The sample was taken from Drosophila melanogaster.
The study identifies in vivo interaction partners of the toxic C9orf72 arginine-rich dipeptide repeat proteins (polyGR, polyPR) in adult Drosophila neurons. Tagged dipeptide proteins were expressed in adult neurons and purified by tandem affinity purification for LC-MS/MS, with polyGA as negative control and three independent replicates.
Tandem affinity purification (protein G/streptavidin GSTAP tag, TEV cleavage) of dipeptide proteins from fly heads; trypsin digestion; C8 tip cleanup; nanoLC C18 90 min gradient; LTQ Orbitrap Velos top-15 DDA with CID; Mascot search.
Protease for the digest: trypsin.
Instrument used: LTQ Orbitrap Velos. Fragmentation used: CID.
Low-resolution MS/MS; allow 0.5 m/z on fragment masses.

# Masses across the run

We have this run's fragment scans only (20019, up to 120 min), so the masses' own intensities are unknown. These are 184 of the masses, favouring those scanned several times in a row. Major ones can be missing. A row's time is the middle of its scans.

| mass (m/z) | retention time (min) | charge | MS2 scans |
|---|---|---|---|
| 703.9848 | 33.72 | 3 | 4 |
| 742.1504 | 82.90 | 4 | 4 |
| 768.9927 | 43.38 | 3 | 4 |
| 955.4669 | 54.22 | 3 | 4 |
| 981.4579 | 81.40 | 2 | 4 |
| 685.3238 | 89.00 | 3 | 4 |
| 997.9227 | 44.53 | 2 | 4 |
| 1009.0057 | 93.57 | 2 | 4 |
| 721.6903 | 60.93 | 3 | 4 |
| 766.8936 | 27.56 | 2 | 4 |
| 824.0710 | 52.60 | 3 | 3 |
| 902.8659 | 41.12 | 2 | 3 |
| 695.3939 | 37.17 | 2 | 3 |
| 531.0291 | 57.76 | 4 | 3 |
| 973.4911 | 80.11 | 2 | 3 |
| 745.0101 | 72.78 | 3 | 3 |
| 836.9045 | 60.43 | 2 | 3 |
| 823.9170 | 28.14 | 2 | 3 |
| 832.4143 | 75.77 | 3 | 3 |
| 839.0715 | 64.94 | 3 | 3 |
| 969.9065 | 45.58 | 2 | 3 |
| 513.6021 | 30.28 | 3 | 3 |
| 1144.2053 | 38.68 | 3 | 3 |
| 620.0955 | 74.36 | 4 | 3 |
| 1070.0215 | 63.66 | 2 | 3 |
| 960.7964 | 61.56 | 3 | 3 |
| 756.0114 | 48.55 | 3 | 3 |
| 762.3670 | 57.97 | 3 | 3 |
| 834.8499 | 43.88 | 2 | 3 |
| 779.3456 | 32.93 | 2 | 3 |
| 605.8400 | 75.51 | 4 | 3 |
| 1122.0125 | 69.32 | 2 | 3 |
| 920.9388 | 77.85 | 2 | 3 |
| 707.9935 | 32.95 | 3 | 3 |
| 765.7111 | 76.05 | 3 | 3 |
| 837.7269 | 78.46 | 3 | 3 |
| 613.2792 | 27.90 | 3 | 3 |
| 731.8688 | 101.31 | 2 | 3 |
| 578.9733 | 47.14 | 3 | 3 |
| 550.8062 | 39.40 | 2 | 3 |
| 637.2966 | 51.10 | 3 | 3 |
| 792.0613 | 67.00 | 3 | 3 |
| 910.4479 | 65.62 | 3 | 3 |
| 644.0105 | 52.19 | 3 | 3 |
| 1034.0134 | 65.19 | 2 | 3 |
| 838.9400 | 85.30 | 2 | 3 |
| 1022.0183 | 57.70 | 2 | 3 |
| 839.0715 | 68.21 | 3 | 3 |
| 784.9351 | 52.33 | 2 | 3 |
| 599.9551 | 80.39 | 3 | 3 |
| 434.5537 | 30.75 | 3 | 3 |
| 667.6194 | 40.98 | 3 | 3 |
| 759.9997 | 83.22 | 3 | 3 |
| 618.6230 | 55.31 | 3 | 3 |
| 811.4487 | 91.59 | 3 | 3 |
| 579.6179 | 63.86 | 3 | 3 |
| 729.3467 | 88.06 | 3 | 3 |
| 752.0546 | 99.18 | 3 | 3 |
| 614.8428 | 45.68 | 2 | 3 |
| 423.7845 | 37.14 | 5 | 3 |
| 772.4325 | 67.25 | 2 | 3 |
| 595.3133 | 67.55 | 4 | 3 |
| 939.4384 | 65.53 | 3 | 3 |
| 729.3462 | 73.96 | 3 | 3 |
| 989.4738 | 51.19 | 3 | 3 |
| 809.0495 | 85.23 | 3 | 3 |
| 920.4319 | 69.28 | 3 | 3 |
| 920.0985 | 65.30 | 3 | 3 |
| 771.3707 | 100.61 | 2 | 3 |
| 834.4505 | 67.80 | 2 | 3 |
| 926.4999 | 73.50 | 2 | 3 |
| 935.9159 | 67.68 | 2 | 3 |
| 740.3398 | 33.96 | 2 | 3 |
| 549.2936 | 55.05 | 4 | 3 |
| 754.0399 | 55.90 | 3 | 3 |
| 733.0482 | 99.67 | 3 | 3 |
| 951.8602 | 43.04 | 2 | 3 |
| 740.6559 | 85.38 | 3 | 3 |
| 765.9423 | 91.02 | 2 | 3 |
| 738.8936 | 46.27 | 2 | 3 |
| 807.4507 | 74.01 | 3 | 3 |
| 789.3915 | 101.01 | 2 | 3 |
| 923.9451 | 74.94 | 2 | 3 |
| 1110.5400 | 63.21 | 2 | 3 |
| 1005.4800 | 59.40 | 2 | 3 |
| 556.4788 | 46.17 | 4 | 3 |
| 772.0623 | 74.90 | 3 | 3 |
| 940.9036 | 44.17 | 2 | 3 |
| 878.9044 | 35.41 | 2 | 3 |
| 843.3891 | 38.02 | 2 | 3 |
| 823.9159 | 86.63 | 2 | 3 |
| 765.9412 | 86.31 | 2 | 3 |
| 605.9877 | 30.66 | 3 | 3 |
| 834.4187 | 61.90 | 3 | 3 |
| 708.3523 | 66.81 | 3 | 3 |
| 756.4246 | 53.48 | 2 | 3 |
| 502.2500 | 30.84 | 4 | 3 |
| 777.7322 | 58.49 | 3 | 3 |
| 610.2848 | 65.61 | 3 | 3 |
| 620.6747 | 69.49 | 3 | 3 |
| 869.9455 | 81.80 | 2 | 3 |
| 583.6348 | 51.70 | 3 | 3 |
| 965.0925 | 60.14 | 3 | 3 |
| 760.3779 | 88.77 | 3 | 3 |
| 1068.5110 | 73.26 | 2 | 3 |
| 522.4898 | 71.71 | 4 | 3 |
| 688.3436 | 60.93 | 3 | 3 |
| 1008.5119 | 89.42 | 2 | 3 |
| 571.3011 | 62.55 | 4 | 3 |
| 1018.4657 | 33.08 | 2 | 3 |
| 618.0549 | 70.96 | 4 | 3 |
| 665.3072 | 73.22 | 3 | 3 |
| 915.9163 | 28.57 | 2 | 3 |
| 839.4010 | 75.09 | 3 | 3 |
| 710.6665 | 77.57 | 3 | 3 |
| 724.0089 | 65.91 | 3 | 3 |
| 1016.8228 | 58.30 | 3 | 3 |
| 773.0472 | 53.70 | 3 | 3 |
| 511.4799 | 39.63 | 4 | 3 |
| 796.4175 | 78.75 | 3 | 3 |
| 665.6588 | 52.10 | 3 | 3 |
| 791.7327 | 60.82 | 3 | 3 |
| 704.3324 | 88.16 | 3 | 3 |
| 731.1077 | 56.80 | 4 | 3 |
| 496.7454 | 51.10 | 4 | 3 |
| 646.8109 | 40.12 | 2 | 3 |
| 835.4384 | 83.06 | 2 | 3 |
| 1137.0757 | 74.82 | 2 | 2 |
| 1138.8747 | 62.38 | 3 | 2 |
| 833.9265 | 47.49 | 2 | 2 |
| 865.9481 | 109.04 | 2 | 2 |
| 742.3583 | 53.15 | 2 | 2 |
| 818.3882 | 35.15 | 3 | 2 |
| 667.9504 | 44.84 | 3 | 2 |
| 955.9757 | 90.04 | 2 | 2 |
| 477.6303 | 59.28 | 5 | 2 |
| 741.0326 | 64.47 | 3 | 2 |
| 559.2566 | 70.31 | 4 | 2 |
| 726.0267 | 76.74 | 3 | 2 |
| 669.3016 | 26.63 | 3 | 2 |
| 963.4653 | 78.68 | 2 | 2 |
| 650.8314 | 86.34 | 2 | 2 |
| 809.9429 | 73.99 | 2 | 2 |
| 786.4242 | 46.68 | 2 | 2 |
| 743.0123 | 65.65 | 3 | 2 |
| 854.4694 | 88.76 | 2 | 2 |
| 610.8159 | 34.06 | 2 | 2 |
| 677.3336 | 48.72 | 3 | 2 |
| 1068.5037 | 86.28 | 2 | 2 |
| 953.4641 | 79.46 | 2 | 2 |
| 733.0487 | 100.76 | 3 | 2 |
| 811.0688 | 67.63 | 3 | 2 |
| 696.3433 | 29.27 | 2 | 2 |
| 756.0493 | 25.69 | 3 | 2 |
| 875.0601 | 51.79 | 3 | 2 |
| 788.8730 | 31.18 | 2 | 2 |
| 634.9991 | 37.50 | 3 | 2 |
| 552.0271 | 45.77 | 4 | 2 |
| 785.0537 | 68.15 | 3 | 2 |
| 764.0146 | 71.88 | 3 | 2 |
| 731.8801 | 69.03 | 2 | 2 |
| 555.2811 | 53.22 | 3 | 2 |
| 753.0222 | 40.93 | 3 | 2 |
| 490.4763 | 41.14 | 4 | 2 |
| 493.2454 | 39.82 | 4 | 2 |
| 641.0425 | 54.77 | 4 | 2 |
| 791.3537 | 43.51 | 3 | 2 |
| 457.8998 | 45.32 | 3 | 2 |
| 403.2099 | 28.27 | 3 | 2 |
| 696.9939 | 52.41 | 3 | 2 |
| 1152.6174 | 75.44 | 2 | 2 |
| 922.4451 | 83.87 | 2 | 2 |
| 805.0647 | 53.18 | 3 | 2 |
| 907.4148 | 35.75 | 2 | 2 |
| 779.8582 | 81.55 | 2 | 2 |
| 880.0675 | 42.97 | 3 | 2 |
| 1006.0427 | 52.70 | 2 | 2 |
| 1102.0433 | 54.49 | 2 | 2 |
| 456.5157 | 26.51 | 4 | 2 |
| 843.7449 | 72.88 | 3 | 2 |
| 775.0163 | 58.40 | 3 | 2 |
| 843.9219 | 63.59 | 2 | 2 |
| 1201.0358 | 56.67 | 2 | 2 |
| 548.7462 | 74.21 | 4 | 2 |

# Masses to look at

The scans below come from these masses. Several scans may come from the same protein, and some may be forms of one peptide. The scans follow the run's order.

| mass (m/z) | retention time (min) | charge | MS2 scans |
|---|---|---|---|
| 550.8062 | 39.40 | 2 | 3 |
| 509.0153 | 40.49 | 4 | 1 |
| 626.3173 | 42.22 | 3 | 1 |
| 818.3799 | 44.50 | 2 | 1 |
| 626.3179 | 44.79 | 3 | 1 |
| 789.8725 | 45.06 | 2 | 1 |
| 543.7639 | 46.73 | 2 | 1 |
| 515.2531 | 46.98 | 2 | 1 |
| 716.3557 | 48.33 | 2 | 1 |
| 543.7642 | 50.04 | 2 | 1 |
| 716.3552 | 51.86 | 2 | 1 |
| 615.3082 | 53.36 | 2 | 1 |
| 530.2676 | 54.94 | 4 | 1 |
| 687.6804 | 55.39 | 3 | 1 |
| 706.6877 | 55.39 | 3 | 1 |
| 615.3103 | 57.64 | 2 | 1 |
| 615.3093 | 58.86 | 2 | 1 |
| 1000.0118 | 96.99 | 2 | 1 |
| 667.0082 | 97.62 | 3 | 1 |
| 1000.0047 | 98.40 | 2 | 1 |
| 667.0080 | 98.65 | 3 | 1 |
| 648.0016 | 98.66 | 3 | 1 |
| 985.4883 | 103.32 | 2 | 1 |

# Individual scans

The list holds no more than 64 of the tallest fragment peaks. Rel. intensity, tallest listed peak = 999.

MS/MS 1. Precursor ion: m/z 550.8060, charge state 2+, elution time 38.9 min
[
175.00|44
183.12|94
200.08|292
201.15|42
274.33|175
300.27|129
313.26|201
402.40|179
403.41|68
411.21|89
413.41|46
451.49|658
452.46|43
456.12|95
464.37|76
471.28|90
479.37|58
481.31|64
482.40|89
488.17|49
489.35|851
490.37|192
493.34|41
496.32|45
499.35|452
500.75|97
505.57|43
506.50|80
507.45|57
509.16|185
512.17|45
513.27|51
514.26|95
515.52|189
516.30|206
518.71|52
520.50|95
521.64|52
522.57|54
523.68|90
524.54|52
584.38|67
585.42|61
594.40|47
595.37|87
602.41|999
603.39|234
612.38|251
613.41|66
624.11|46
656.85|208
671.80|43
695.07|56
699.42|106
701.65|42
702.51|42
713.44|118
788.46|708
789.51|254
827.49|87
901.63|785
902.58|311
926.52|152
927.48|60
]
Peaks accounted for:
b2-NH3: 183.12
b2: 200.08
y2: 274.33
b3: 313.26
y3: 402.40
y3+i: 403.41
y7²⁺: 451.49
y4-H2O or a4: 471.28
b4-H2O: 481.31
y4: 489.35
y4+i: 490.37
b4: 499.35
y8²⁺: 515.52
b5-H2O: 594.40
b5-NH3: 595.37
y5: 602.41
y5+i: 603.39
b5: 612.38
b5+i: 613.41
b6: 699.42
y6: 788.46
y6+i: 789.51
b7: 827.49
y7: 901.63
y7+i: 902.58
b8: 926.52
b8+i: 927.48
Ranking:
- AQLE(+57.02)LSQVR (probable, 90%)
Source protein: Myosin heavy chain, muscle (Mhc, P05661)

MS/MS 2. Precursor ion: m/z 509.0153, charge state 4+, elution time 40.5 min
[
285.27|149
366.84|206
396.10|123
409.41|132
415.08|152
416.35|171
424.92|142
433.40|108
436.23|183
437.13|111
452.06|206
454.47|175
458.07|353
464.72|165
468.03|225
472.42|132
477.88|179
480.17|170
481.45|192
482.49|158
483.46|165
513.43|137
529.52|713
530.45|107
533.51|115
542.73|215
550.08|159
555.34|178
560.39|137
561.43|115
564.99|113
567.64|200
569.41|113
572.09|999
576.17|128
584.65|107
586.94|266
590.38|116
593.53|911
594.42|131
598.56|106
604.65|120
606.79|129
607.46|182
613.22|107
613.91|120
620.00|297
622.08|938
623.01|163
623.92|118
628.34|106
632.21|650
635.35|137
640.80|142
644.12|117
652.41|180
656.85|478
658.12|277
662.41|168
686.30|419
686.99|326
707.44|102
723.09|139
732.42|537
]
Peaks accounted for:
b8²⁺: 424.92
y11³⁺: 458.07
y8²⁺: 529.52
y9²⁺: 593.53
y10²⁺: 622.08
b6: 662.41
y11²⁺: 686.30
Ranking:
- LKGAYEEGQE(+57.02)QLEAVRR (possible, 45%)
- LKGAYEEGQEQLE(+57.02)AVRR (unlikely, 25%)
Positional isomers that this scan does not fully resolve.
Source protein: Myosin heavy chain, muscle (Mhc, P05661), if the peptide is right

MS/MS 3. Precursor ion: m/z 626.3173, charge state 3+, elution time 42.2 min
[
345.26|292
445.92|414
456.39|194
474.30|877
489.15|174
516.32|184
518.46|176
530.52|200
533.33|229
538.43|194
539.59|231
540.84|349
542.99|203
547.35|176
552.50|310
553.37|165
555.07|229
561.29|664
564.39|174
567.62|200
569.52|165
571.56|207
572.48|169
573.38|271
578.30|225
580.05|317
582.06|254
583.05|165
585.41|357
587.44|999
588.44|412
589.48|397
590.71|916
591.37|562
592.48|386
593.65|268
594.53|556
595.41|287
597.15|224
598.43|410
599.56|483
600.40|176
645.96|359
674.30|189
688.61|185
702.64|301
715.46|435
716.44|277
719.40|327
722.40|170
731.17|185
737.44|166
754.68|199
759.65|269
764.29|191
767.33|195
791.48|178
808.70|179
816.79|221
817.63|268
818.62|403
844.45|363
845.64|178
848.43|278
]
Peaks accounted for:
y3: 345.26
y4: 474.30
b5-NH3: 516.32
b5: 533.33
y10²⁺: 580.05
b10²⁺: 582.06
y5: 587.44
y5+i: 588.44
b11²⁺: 645.96
b12²⁺: 702.64
y6: 715.46
b6: 719.40
y12²⁺: 754.68
y14²⁺: 818.62
y7: 844.45
y7+i: 845.64
b7: 848.43
Ranking:
- LKGAYE(+57.02)EGQEQLEAVR (possible, 40%)
- (+57.02)-LKGAYEEGQEQLEAVR (unlikely, 20%)
- LKGAYEE(+57.02)GQEQLEAVR (unlikely, 5%)
Positional isomers that this scan does not fully resolve.
Source protein: Myosin heavy chain, muscle (Mhc, P05661), if the peptide is right

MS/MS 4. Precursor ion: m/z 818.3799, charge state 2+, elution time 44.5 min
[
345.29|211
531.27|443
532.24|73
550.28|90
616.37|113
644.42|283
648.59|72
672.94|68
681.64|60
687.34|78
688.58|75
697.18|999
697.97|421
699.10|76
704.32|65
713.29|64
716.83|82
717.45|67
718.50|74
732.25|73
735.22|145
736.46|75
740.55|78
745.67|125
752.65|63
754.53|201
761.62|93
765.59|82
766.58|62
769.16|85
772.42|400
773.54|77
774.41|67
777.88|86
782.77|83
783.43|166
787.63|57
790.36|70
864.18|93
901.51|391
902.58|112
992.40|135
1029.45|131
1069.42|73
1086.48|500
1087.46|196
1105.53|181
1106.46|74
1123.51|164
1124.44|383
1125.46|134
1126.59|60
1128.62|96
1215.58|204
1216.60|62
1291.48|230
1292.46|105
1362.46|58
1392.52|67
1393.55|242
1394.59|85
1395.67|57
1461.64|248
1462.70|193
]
Peaks accounted for:
y3: 345.29
y4: 531.27
b5: 550.28
y5: 644.42
y11²⁺: 672.94
b7-H2O: 717.45
b7: 735.22
y12²⁺ or y6-H2O: 754.53
y6: 772.42
y6+i: 773.54
b8: 864.18
y7: 901.51
y7+i: 902.58
b9: 992.40
y8: 1029.45
y9-NH3: 1069.42
y9: 1086.48
b10: 1105.53
b10+i: 1106.46
y10: 1215.58
y10+i: 1216.60
b11: 1291.48
b11+i: 1292.46
b12: 1362.46
b13: 1461.64
b13+i: 1462.70
Ranking:
- GAYEEGQEQLE(+57.02)AVR (probable, 90%)
Source protein: Myosin heavy chain, muscle (Mhc, P05661)

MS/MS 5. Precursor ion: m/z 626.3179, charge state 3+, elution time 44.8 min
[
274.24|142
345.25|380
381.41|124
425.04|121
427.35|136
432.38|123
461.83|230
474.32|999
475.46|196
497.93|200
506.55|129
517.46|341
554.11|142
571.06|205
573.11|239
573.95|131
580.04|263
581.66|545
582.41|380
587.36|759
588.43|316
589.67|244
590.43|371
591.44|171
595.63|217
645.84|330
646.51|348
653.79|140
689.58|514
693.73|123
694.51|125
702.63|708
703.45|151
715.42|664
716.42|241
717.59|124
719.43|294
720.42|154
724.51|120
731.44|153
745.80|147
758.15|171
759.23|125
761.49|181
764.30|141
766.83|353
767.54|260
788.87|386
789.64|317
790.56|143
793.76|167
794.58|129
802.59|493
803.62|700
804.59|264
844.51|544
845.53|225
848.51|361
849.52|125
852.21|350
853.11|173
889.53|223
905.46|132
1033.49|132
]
Peaks accounted for:
y2: 274.24
y3: 345.25
b7²⁺: 425.04
b4: 427.35
y4: 474.32
y4+i: 475.46
b9²⁺: 517.46
y10²⁺: 580.04
b10²⁺: 581.66
y5: 587.36
y5+i: 588.43
b5: 590.43
b5+i: 591.44
b11²⁺: 645.84
b12²⁺: 702.63
y6: 715.42
y6+i: 716.42
b6: 719.43
b6+i: 720.42
y13²⁺: 761.49
b13²⁺: 766.83
b14²⁺: 802.59
y7: 844.51
y7+i: 845.53
b7: 848.51
b7+i: 849.52
b15²⁺: 852.21
b8: 905.46
b9: 1033.49
Ranking:
- (+57.02)-LKGAYEEGQEQLEAVR (possible, 55%)
- LK(+57.02)GAYEEGQEQLEAVR (unlikely, 10%)
Positional isomers that this scan does not fully resolve.
Source protein: Myosin heavy chain, muscle (Mhc, P05661), if the peptide is right

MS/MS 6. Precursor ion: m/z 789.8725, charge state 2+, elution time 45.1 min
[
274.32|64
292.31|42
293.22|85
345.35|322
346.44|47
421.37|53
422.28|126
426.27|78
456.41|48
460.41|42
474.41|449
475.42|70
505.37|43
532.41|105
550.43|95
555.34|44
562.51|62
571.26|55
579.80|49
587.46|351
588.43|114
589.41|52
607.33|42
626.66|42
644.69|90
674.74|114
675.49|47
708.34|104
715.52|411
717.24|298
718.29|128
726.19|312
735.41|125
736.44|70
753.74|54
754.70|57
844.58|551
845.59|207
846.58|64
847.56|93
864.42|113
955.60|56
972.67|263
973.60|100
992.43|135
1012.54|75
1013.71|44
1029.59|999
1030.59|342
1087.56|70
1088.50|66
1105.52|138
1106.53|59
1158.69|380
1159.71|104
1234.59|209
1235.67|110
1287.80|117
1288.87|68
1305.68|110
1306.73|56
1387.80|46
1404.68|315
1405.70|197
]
Against scan 4, this peptide measures about 57.01 Da lighter. Shared peaks include scan 4's b5, b7, b8, b9, b10 and y3. Shifted by that mass: that scan's b11 to 1234.59, b12 to 1305.68, b13 to 1404.68, y4 to 474.41, y5 to 587.46.
Peaks accounted for:
y2: 274.32
b3: 292.31
y3: 345.35
b4: 421.37
y4-H2O: 456.41
y4: 474.41
y4+i: 475.42
b5-H2O: 532.41
b5: 550.43
y10²⁺: 579.80
y5: 587.46
y5+i: 588.43
b6: 607.33
y11²⁺: 644.69
y6: 715.52
y12²⁺: 726.19
b7: 735.41
b7+i: 736.44
y7: 844.58
y7+i: 845.59
b8: 864.42
y8-NH3: 955.60
y8: 972.67
y8+i: 973.60
b9: 992.43
y9-NH3: 1012.54
y9-NH3+i: 1013.71
y9: 1029.59
y9+i: 1030.59
b10-H2O: 1087.56
b10: 1105.52
b10+i: 1106.53
y10: 1158.69
y10+i: 1159.71
b11: 1234.59
b11+i: 1235.67
y11: 1287.80
y11+i: 1288.87
b12: 1305.68
b12+i: 1306.73
b13-NH3: 1387.80
b13: 1404.68
b13+i: 1405.70
Ranking:
- GAYEEGQEQLEAVR (confident, 99%)
Source protein: Myosin heavy chain, muscle (Mhc, P05661)

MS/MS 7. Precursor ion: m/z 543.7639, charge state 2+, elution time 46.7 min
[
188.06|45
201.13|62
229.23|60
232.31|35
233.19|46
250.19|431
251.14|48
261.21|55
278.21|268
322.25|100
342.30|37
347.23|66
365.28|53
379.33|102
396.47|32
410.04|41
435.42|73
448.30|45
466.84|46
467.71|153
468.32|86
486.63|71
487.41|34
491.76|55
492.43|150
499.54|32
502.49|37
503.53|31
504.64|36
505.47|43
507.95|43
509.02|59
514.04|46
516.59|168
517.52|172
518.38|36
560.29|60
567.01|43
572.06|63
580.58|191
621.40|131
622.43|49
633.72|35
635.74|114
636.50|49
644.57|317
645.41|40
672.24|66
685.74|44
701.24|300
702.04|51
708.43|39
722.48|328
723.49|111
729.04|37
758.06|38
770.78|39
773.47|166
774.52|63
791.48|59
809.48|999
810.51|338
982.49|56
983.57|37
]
Peaks accounted for: none
Ranking: no reliable match

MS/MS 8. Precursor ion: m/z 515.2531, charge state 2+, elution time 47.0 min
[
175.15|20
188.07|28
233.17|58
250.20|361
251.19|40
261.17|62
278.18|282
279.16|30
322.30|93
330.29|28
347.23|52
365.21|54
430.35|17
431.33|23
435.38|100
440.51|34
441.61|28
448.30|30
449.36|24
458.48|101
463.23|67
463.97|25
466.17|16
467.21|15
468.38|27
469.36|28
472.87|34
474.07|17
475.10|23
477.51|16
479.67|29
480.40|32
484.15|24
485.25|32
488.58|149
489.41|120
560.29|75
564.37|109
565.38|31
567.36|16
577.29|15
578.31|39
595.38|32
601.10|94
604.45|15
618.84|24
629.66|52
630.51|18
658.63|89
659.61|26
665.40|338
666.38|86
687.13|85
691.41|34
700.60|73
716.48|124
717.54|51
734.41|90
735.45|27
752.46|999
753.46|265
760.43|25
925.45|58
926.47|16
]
Peaks accounted for:
y1: 175.15
a2: 250.20
b2-NH3: 261.17
b2: 278.18
y2: 322.30
b3-H2O: 347.23
b3: 365.21
y3: 435.38
b4-H2O: 448.30
y7²⁺: 458.48
y4: 564.37
y4+i: 565.38
b5-H2O: 577.29
b5-NH3: 578.31
b5: 595.38
y5: 665.40
y5+i: 666.38
b6-NH3: 691.41
y6-H2O: 734.41
y6: 752.46
y6+i: 753.46
Ranking:
- NYSTELFR (confident, 99%)
Source protein: Myosin heavy chain, muscle (Mhc, P05661)

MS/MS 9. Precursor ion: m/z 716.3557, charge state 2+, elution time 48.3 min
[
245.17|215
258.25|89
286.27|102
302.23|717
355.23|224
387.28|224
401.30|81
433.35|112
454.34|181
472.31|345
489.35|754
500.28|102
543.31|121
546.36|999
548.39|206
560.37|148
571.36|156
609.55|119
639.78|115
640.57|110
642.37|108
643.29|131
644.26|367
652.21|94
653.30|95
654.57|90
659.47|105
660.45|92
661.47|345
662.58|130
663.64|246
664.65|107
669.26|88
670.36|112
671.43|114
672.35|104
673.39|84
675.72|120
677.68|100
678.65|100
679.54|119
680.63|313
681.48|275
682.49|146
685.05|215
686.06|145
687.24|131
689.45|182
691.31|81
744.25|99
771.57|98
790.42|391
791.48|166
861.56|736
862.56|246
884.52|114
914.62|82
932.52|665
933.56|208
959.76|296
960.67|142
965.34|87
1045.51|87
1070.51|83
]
Peaks accounted for:
y2-NH3: 258.25
b3: 387.28
y4: 433.35
a4: 472.31
b4: 500.28
a5: 543.31
y5: 548.39
b5: 571.36
y11²⁺: 609.55
b6: 642.37
y6: 661.47
y6+i: 662.58
b7: 771.57
y7: 790.42
y7+i: 791.48
y8: 861.56
y8+i: 862.56
b8: 884.52
y9: 932.52
y9+i: 933.56
y10: 1045.51
b10: 1070.51
Ranking:
- VDD(+57.02)LAAELDASQK (unlikely, 20%)
- (+57.02)-VDDLAAELDASQK (unlikely, 10%)
- VD(+57.02)DLAAELDASQK (unlikely, 10%)
Positional isomers that this scan does not fully resolve.
Source protein: Myosin heavy chain, muscle (Mhc, P05661), if the peptide is right

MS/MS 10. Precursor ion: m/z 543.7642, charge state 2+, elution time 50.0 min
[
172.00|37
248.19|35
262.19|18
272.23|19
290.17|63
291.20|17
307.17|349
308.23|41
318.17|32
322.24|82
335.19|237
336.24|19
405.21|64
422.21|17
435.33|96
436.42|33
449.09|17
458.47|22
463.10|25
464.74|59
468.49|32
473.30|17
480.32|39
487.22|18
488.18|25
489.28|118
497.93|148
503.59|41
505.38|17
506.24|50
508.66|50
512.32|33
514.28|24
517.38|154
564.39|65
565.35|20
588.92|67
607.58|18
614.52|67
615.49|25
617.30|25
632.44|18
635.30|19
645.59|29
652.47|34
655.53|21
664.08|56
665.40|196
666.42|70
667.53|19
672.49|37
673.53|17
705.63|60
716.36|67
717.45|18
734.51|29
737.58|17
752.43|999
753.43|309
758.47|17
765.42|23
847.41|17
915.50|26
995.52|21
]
Compared with scan 8, this peptide measures about 57.02 Da heavier. Shared peaks include scan 8's y2, y3, y4, y5, y6 and y7²⁺. Moved by the same mass: scan 8's b2 to 335.19.
Peaks accounted for:
b1: 172.00
a2: 307.17
b2-NH3: 318.17
y2: 322.24
b2: 335.19
b3-NH3: 405.21
y3: 435.33
y3+i: 436.42
y7²⁺: 458.47
b4-NH3: 506.24
y4: 564.39
y4+i: 565.35
y5: 665.40
y5+i: 666.42
y6-H2O: 734.51
y6: 752.43
y6+i: 753.43
b6: 765.42
y7: 915.50
Ranking:
- (+57.02)-NYSTELFR (probable, 85%)
Source protein: Myosin heavy chain, muscle (Mhc, P05661)

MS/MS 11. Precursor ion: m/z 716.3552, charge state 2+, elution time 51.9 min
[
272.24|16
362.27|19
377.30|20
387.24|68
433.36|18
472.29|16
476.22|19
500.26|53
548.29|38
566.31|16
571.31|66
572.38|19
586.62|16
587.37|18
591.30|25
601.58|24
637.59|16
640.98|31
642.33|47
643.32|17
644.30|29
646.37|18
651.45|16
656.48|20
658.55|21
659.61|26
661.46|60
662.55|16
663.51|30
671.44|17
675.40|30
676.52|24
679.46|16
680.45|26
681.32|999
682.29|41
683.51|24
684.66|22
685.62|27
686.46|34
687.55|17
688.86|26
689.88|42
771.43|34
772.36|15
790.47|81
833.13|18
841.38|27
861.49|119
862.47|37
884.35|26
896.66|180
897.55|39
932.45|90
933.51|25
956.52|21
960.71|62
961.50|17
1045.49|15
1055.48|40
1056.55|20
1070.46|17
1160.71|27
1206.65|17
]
Peaks accounted for:
y3: 362.27
b3: 387.24
b4: 500.26
y5: 548.29
b5: 571.31
b5+i: 572.38
b6: 642.33
y6-NH3: 644.30
y6: 661.46
y6+i: 662.55
b7: 771.43
y7: 790.47
y8: 861.49
y8+i: 862.47
b8: 884.35
y9: 932.45
y9+i: 933.51
y11: 1160.71
Ranking:
- (+57.02)-VDDLAAELDASQK (unlikely, 35%)
Source protein: Myosin heavy chain, muscle (Mhc, P05661), if the peptide is right

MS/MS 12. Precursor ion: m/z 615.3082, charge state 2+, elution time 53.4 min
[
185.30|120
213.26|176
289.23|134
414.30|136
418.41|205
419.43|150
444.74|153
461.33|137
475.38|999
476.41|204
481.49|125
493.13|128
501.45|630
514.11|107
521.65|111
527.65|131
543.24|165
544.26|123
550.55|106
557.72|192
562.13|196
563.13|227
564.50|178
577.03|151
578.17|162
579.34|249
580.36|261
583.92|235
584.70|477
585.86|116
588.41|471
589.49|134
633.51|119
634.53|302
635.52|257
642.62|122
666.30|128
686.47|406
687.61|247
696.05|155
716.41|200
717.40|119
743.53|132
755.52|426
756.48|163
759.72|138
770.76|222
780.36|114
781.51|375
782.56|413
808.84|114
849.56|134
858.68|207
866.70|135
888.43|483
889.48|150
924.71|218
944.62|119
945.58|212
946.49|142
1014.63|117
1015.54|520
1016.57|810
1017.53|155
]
Peaks accounted for:
y3: 289.23
y4: 418.41
y5: 475.38
y5+i: 476.41
y9²⁺: 501.45
y6: 588.41
y6+i: 589.49
y7: 716.41
y7+i: 717.40
b6: 755.52
b6+i: 756.48
y8: 888.43
y8+i: 889.48
Ranking:
- DLLD(+57.02)QIGEGGR (probable, 90%)
Source protein: Myosin heavy chain, muscle (Mhc, P05661)

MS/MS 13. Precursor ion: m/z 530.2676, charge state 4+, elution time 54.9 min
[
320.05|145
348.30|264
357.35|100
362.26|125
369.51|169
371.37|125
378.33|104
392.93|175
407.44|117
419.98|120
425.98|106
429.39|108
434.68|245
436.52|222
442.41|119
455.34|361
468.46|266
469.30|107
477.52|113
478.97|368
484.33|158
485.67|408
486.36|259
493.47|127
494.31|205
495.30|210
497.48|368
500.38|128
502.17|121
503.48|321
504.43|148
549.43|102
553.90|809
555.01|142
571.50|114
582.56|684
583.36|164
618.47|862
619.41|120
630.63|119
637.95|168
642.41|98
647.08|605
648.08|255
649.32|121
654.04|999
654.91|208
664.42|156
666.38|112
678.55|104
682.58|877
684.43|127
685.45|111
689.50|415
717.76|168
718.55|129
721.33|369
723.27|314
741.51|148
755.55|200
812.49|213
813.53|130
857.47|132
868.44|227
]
Peaks accounted for: none
Ranking: unassigned

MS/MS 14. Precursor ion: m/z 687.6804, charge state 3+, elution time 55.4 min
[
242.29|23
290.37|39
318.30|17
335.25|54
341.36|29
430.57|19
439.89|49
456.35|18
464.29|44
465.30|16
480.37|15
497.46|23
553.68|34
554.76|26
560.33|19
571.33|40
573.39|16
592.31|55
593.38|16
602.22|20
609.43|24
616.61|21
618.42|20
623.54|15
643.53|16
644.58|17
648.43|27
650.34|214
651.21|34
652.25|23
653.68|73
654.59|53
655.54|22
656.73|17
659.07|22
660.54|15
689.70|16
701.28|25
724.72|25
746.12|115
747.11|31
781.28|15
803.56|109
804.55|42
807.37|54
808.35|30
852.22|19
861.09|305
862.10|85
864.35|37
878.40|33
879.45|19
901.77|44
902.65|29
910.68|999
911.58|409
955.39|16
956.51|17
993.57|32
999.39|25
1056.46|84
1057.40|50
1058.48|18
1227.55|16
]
Peaks accounted for:
b2: 242.29
y2: 335.25
b3: 341.36
y7²⁺: 439.89
b4: 456.35
y3: 464.29
y3+i: 465.30
b5: 571.33
y10-H2O²⁺: 609.43
y17³⁺: 650.34
y13²⁺: 746.12
y14²⁺: 803.56
y6: 807.37
y6+i: 808.35
y15²⁺: 861.09
y7: 878.40
y7+i: 879.45
y16²⁺: 910.68
y8: 993.57
Ranking:
- LKVDDLAAELDASQKEC(+57.02)R (confident, 99%)
Source protein: Myosin heavy chain, muscle (Mhc, P05661)

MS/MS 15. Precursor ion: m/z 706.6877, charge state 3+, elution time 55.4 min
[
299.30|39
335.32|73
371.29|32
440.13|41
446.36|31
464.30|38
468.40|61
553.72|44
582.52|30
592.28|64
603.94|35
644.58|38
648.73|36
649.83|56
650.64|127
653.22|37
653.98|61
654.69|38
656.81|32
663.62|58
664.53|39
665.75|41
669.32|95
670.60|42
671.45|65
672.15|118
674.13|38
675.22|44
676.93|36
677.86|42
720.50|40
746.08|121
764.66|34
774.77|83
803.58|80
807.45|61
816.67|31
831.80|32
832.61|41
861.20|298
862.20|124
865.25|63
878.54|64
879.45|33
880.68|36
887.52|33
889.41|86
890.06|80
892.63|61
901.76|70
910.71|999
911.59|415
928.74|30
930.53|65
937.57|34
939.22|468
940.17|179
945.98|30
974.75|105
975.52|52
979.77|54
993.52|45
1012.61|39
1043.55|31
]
Relative to scan 14, this peptide measures about 57.02 Da heavier. Shared peaks include that scan's y3, y6, y7, y8, y13²⁺, y14²⁺, y15²⁺ and y16²⁺. Moved by the same mass: scan 14's b2 to 299.30.
Peaks accounted for:
b2: 299.30
y2: 335.32
y3: 464.30
y4: 592.28
y11²⁺: 653.98
y5: 720.50
y13²⁺: 746.08
y14²⁺: 803.58
y6: 807.45
y15²⁺: 861.20
y7: 878.54
y7+i: 879.45
y16²⁺: 910.71
y17²⁺: 974.75
y8: 993.52
b9: 1012.61
Ranking:
- (+57.02)-LKVDDLAAELDASQKEC(+57.02)R (possible, 55%)
- LKVDD(+57.02)LAAELDASQKEC(+57.02)R (unlikely, 15%)
- LKVD(+57.02)DLAAELDASQKEC(+57.02)R (unlikely, 10%)
Positional isomers that this scan does not fully resolve.
Source protein: Myosin heavy chain, muscle (Mhc, P05661), if the peptide is right

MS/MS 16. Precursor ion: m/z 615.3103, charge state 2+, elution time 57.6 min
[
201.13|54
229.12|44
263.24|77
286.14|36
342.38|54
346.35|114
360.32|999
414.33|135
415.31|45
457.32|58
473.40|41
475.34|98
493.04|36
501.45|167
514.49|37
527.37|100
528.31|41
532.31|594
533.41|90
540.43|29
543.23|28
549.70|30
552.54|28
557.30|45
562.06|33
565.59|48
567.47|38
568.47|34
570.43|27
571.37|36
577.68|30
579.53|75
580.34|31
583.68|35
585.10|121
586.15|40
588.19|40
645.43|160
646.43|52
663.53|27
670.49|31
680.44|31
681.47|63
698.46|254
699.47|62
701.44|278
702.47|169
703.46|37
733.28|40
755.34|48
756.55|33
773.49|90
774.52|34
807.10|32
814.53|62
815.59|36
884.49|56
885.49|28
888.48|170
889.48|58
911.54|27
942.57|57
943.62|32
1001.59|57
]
Peaks accounted for: none
Ranking: no peptide assigned

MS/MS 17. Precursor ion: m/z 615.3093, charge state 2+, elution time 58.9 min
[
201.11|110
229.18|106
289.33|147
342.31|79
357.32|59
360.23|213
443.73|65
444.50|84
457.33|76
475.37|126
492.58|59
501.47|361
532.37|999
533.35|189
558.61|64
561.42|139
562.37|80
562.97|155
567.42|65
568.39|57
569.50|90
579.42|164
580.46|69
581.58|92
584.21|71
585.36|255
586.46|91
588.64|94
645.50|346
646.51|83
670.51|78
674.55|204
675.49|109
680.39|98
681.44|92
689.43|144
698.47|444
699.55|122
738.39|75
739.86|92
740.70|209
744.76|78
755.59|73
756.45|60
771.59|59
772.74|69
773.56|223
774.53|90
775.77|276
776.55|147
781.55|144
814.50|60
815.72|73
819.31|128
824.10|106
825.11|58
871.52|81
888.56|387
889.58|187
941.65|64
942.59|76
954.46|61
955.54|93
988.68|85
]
The same precursor as scan 12, but 5 min later. A modification may sit on another residue here, which would move the fragments between the two sites. The peaks in common include scan 12's y3, y8 and y9²⁺.
Peaks accounted for:
b2: 229.18
y3: 289.33
b3: 342.31
y4: 475.37
y9²⁺: 501.47
y5: 532.37
y5+i: 533.35
b5-H2O: 567.42
b5: 585.36
b5+i: 586.46
y6: 645.50
y6+i: 646.51
a6: 670.51
b6-H2O: 680.39
b6: 698.47
b6+i: 699.55
y7: 773.56
y7+i: 774.53
y8-NH3: 871.52
y8: 888.56
y8+i: 889.58
b8: 941.65
Ranking:
- DLLDQIGE(+57.02)GGR (likely, 75%)
Source protein: Myosin heavy chain, muscle (Mhc, P05661), if the peptide is right

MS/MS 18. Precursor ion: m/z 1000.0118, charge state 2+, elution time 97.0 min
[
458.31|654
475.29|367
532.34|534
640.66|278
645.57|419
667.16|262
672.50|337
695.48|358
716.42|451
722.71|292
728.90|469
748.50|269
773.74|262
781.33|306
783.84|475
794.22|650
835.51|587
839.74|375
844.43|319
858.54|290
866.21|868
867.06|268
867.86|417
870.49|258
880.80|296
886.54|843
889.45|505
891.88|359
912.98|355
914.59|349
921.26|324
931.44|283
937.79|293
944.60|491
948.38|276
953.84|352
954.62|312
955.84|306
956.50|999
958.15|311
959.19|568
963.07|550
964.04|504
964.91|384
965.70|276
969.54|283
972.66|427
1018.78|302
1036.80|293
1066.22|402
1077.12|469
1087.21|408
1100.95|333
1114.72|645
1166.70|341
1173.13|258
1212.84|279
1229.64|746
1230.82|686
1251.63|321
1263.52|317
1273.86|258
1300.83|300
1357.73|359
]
Peaks accounted for: none
Ranking: none found

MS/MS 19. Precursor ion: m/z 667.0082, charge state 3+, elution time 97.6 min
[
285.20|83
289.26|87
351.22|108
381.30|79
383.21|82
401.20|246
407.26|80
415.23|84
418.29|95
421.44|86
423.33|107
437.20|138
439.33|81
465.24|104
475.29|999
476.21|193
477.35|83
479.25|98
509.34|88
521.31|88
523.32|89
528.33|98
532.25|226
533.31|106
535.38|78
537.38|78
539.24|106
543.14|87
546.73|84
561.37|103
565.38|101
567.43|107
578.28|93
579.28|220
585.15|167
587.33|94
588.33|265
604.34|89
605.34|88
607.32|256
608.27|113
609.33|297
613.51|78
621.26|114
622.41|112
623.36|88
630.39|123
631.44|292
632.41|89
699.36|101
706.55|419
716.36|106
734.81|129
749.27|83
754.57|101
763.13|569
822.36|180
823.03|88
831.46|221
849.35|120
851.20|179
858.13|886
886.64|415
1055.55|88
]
Peaks accounted for:
b2: 285.20
y3: 289.26
y4-NH3: 401.20
y4: 418.29
y5: 475.29
y5+i: 476.21
b9²⁺: 528.33
b10²⁺: 585.15
y6: 588.33
b6: 699.36
b12²⁺: 706.55
y7: 716.36
b13²⁺: 763.13
y8: 831.46
y16²⁺: 858.13
b9: 1055.55
Ranking:
- (+57.02)-NLADEVKDLLDQIGEGGR (unlikely, 25%)
- NLADEVKD(+57.02)LLDQIGEGGR (unlikely, 20%)
- NLAD(+57.02)EVKDLLDQIGEGGR (unlikely, 10%)
- NLADE(+57.02)VKDLLDQIGEGGR (unlikely, 10%)
Positional isomers that this scan does not fully resolve.
Source protein: Myosin heavy chain, muscle (Mhc, P05661), if the peptide is right

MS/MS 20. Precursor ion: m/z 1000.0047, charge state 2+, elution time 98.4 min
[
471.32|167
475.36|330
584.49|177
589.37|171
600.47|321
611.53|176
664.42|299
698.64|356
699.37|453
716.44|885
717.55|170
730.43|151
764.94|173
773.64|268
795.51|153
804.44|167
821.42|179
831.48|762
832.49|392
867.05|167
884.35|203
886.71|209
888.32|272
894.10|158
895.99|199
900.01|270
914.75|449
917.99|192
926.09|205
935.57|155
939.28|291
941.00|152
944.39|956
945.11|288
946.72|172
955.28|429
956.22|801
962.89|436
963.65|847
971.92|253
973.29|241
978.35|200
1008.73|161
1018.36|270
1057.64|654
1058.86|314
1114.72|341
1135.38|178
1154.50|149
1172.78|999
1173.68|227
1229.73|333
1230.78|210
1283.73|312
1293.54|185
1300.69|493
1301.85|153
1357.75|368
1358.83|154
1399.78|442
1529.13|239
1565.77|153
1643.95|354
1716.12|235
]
Peaks accounted for:
b4: 471.32
y5: 475.36
b5: 600.47
b6: 699.37
y7: 716.44
y7+i: 717.55
y14²⁺: 764.94
y8: 831.48
y8+i: 832.49
y17²⁺: 914.75
y9: 944.39
y10: 1057.64
y11: 1172.78
y11+i: 1173.68
b11: 1283.73
y12: 1300.69
y12+i: 1301.85
y13: 1399.78
y15: 1643.95
Ranking:
- (+57.02)-NLADEVKDLLDQIGEGGR (likely, 65%)
- NLAD(+57.02)EVKDLLDQIGEGGR (unlikely, 5%)
Positional isomers that this scan does not fully resolve.
Source protein: Myosin heavy chain, muscle (Mhc, P05661), if the peptide is right

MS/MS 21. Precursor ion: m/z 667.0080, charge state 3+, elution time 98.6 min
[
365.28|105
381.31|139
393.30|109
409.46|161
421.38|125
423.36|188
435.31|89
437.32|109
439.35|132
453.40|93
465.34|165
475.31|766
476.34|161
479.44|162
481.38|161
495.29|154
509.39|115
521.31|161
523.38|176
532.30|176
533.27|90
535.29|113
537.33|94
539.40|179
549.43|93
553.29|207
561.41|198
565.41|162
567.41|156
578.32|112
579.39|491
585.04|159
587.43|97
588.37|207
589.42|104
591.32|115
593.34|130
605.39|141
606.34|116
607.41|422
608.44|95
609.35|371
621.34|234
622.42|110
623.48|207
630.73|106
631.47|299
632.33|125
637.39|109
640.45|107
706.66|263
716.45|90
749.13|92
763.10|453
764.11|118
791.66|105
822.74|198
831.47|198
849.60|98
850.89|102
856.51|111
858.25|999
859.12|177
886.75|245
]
Peaks accounted for: none
Ranking: unidentified

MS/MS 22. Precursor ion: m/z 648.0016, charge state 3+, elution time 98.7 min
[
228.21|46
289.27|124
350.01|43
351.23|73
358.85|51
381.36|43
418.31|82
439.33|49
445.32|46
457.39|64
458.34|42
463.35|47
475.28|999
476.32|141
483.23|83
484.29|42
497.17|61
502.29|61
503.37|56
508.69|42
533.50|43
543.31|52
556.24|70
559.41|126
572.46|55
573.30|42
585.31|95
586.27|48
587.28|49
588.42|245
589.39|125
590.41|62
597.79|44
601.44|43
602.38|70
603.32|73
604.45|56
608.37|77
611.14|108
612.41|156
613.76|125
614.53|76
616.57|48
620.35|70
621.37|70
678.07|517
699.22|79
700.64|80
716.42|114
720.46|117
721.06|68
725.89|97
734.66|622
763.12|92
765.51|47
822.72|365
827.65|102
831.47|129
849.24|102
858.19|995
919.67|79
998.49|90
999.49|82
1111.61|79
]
Compared with scan 12, the neutral mass is about 712.38 Da heavier. The peaks in common include scan 12's y3, y4, y5, y6 and y7.
Peaks accounted for:
b2: 228.21
y3: 289.27
y7²⁺: 358.85
y4: 418.31
y5: 475.28
y5+i: 476.32
b5: 543.31
y6: 588.42
y6+i: 589.39
b11²⁺: 613.76
b12²⁺: 678.07
y13²⁺: 700.64
y7: 716.42
b13²⁺: 734.66
b14²⁺: 763.12
y15²⁺: 822.72
b15²⁺: 827.65
y8: 831.47
y16-H2O²⁺: 849.24
y16²⁺: 858.19
b9: 998.49
b10: 1111.61
Ranking:
- NLADEVKDLLDQIGEGGR (confident, 99%)
Source protein: Myosin heavy chain, muscle (Mhc, P05661)

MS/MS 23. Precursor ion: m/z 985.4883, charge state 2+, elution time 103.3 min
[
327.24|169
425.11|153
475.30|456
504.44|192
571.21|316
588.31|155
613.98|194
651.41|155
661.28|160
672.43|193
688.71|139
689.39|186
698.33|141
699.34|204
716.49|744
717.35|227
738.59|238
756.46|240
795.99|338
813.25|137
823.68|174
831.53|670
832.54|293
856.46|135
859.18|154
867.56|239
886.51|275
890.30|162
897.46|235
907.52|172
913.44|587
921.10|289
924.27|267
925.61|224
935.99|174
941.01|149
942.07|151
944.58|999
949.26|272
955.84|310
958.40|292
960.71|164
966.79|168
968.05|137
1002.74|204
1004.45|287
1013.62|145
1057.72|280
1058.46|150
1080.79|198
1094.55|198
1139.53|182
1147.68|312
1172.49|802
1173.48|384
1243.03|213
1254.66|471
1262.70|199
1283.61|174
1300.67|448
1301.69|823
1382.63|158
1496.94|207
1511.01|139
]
Compared with scan 22, this peptide measures about 27.98 Da heavier. The peaks in common include that scan's y5, y6, y7 and y8. Moved by the same mass: that scan's b5 to 571.21, b10 to 1139.53.
Peaks accounted for:
b3: 327.24
b4-NH3: 425.11
y5: 475.30
b5: 571.21
y6: 588.31
y7-H2O: 698.33
y7-NH3: 699.34
y7: 716.49
y7+i: 717.35
y8: 831.53
y8+i: 832.54
b8: 913.44
y9: 944.58
y10: 1057.72
b10: 1139.53
y11: 1172.49
y11+i: 1173.48
b11: 1254.66
y12: 1300.67
b12: 1382.63
Ranking:
- (+27.99)-NLADEVKDLLDQIGEGGR (likely, 75%)
Source protein: Myosin heavy chain, muscle (Mhc, P05661), if the peptide is right

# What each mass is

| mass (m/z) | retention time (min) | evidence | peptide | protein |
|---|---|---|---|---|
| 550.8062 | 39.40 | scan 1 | AQLE(+57.02)LSQVR | Mhc |
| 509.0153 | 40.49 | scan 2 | LKGAYEEGQE(+57.02)QLEAVRR (only a guess) | Mhc, if the peptide is right |
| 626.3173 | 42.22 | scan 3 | LKGAYE(+57.02)EGQEQLEAVR (only a guess) | Mhc, if the peptide is right |
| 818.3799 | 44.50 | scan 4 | GAYEEGQEQLE(+57.02)AVR | Mhc |
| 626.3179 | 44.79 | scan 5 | (+57.02)-LKGAYEEGQEQLEAVR (uncertain) | Mhc, if the peptide is right |
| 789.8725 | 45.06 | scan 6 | GAYEEGQEQLEAVR | Mhc |
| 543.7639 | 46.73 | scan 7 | not assigned | - |
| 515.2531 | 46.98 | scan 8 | NYSTELFR | Mhc |
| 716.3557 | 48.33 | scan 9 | VDD(+57.02)LAAELDASQK (only a guess) | Mhc, if the peptide is right |
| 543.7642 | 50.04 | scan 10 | (+57.02)-NYSTELFR | Mhc |
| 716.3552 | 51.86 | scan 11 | (+57.02)-VDDLAAELDASQK (only a guess) | Mhc, if the peptide is right |
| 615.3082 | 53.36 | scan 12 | DLLD(+57.02)QIGEGGR | Mhc |
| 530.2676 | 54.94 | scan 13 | not assigned | - |
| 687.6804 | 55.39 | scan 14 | LKVDDLAAELDASQKEC(+57.02)R | Mhc |
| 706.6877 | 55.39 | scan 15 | (+57.02)-LKVDDLAAELDASQKEC(+57.02)R (uncertain) | Mhc, if the peptide is right |
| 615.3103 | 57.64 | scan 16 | not assigned | - |
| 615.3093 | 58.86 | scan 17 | DLLDQIGE(+57.02)GGR (uncertain) | Mhc, if the peptide is right |
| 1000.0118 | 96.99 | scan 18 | not assigned | - |
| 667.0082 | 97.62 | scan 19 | (+57.02)-NLADEVKDLLDQIGEGGR (only a guess) | Mhc, if the peptide is right |
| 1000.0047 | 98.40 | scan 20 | (+57.02)-NLADEVKDLLDQIGEGGR (uncertain) | Mhc, if the peptide is right |
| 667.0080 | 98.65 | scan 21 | not assigned | - |
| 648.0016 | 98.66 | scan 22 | NLADEVKDLLDQIGEGGR | Mhc |
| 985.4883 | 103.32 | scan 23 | (+27.99)-NLADEVKDLLDQIGEGGR (uncertain) | Mhc, if the peptide is right |

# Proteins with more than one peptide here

- Scans 1, 4, 6, 8, 10, 12, 14 and 22: 6 peptides of Myosin heavy chain, muscle (Mhc, P05661). These scans cover residues 1457-1482, 1485-1498, 1503-1520 and 1560-1568 of its 1962 residues. Scans 2, 3, 5, 9, 11, 15, 17, 19, 20 and 23 may belong here too.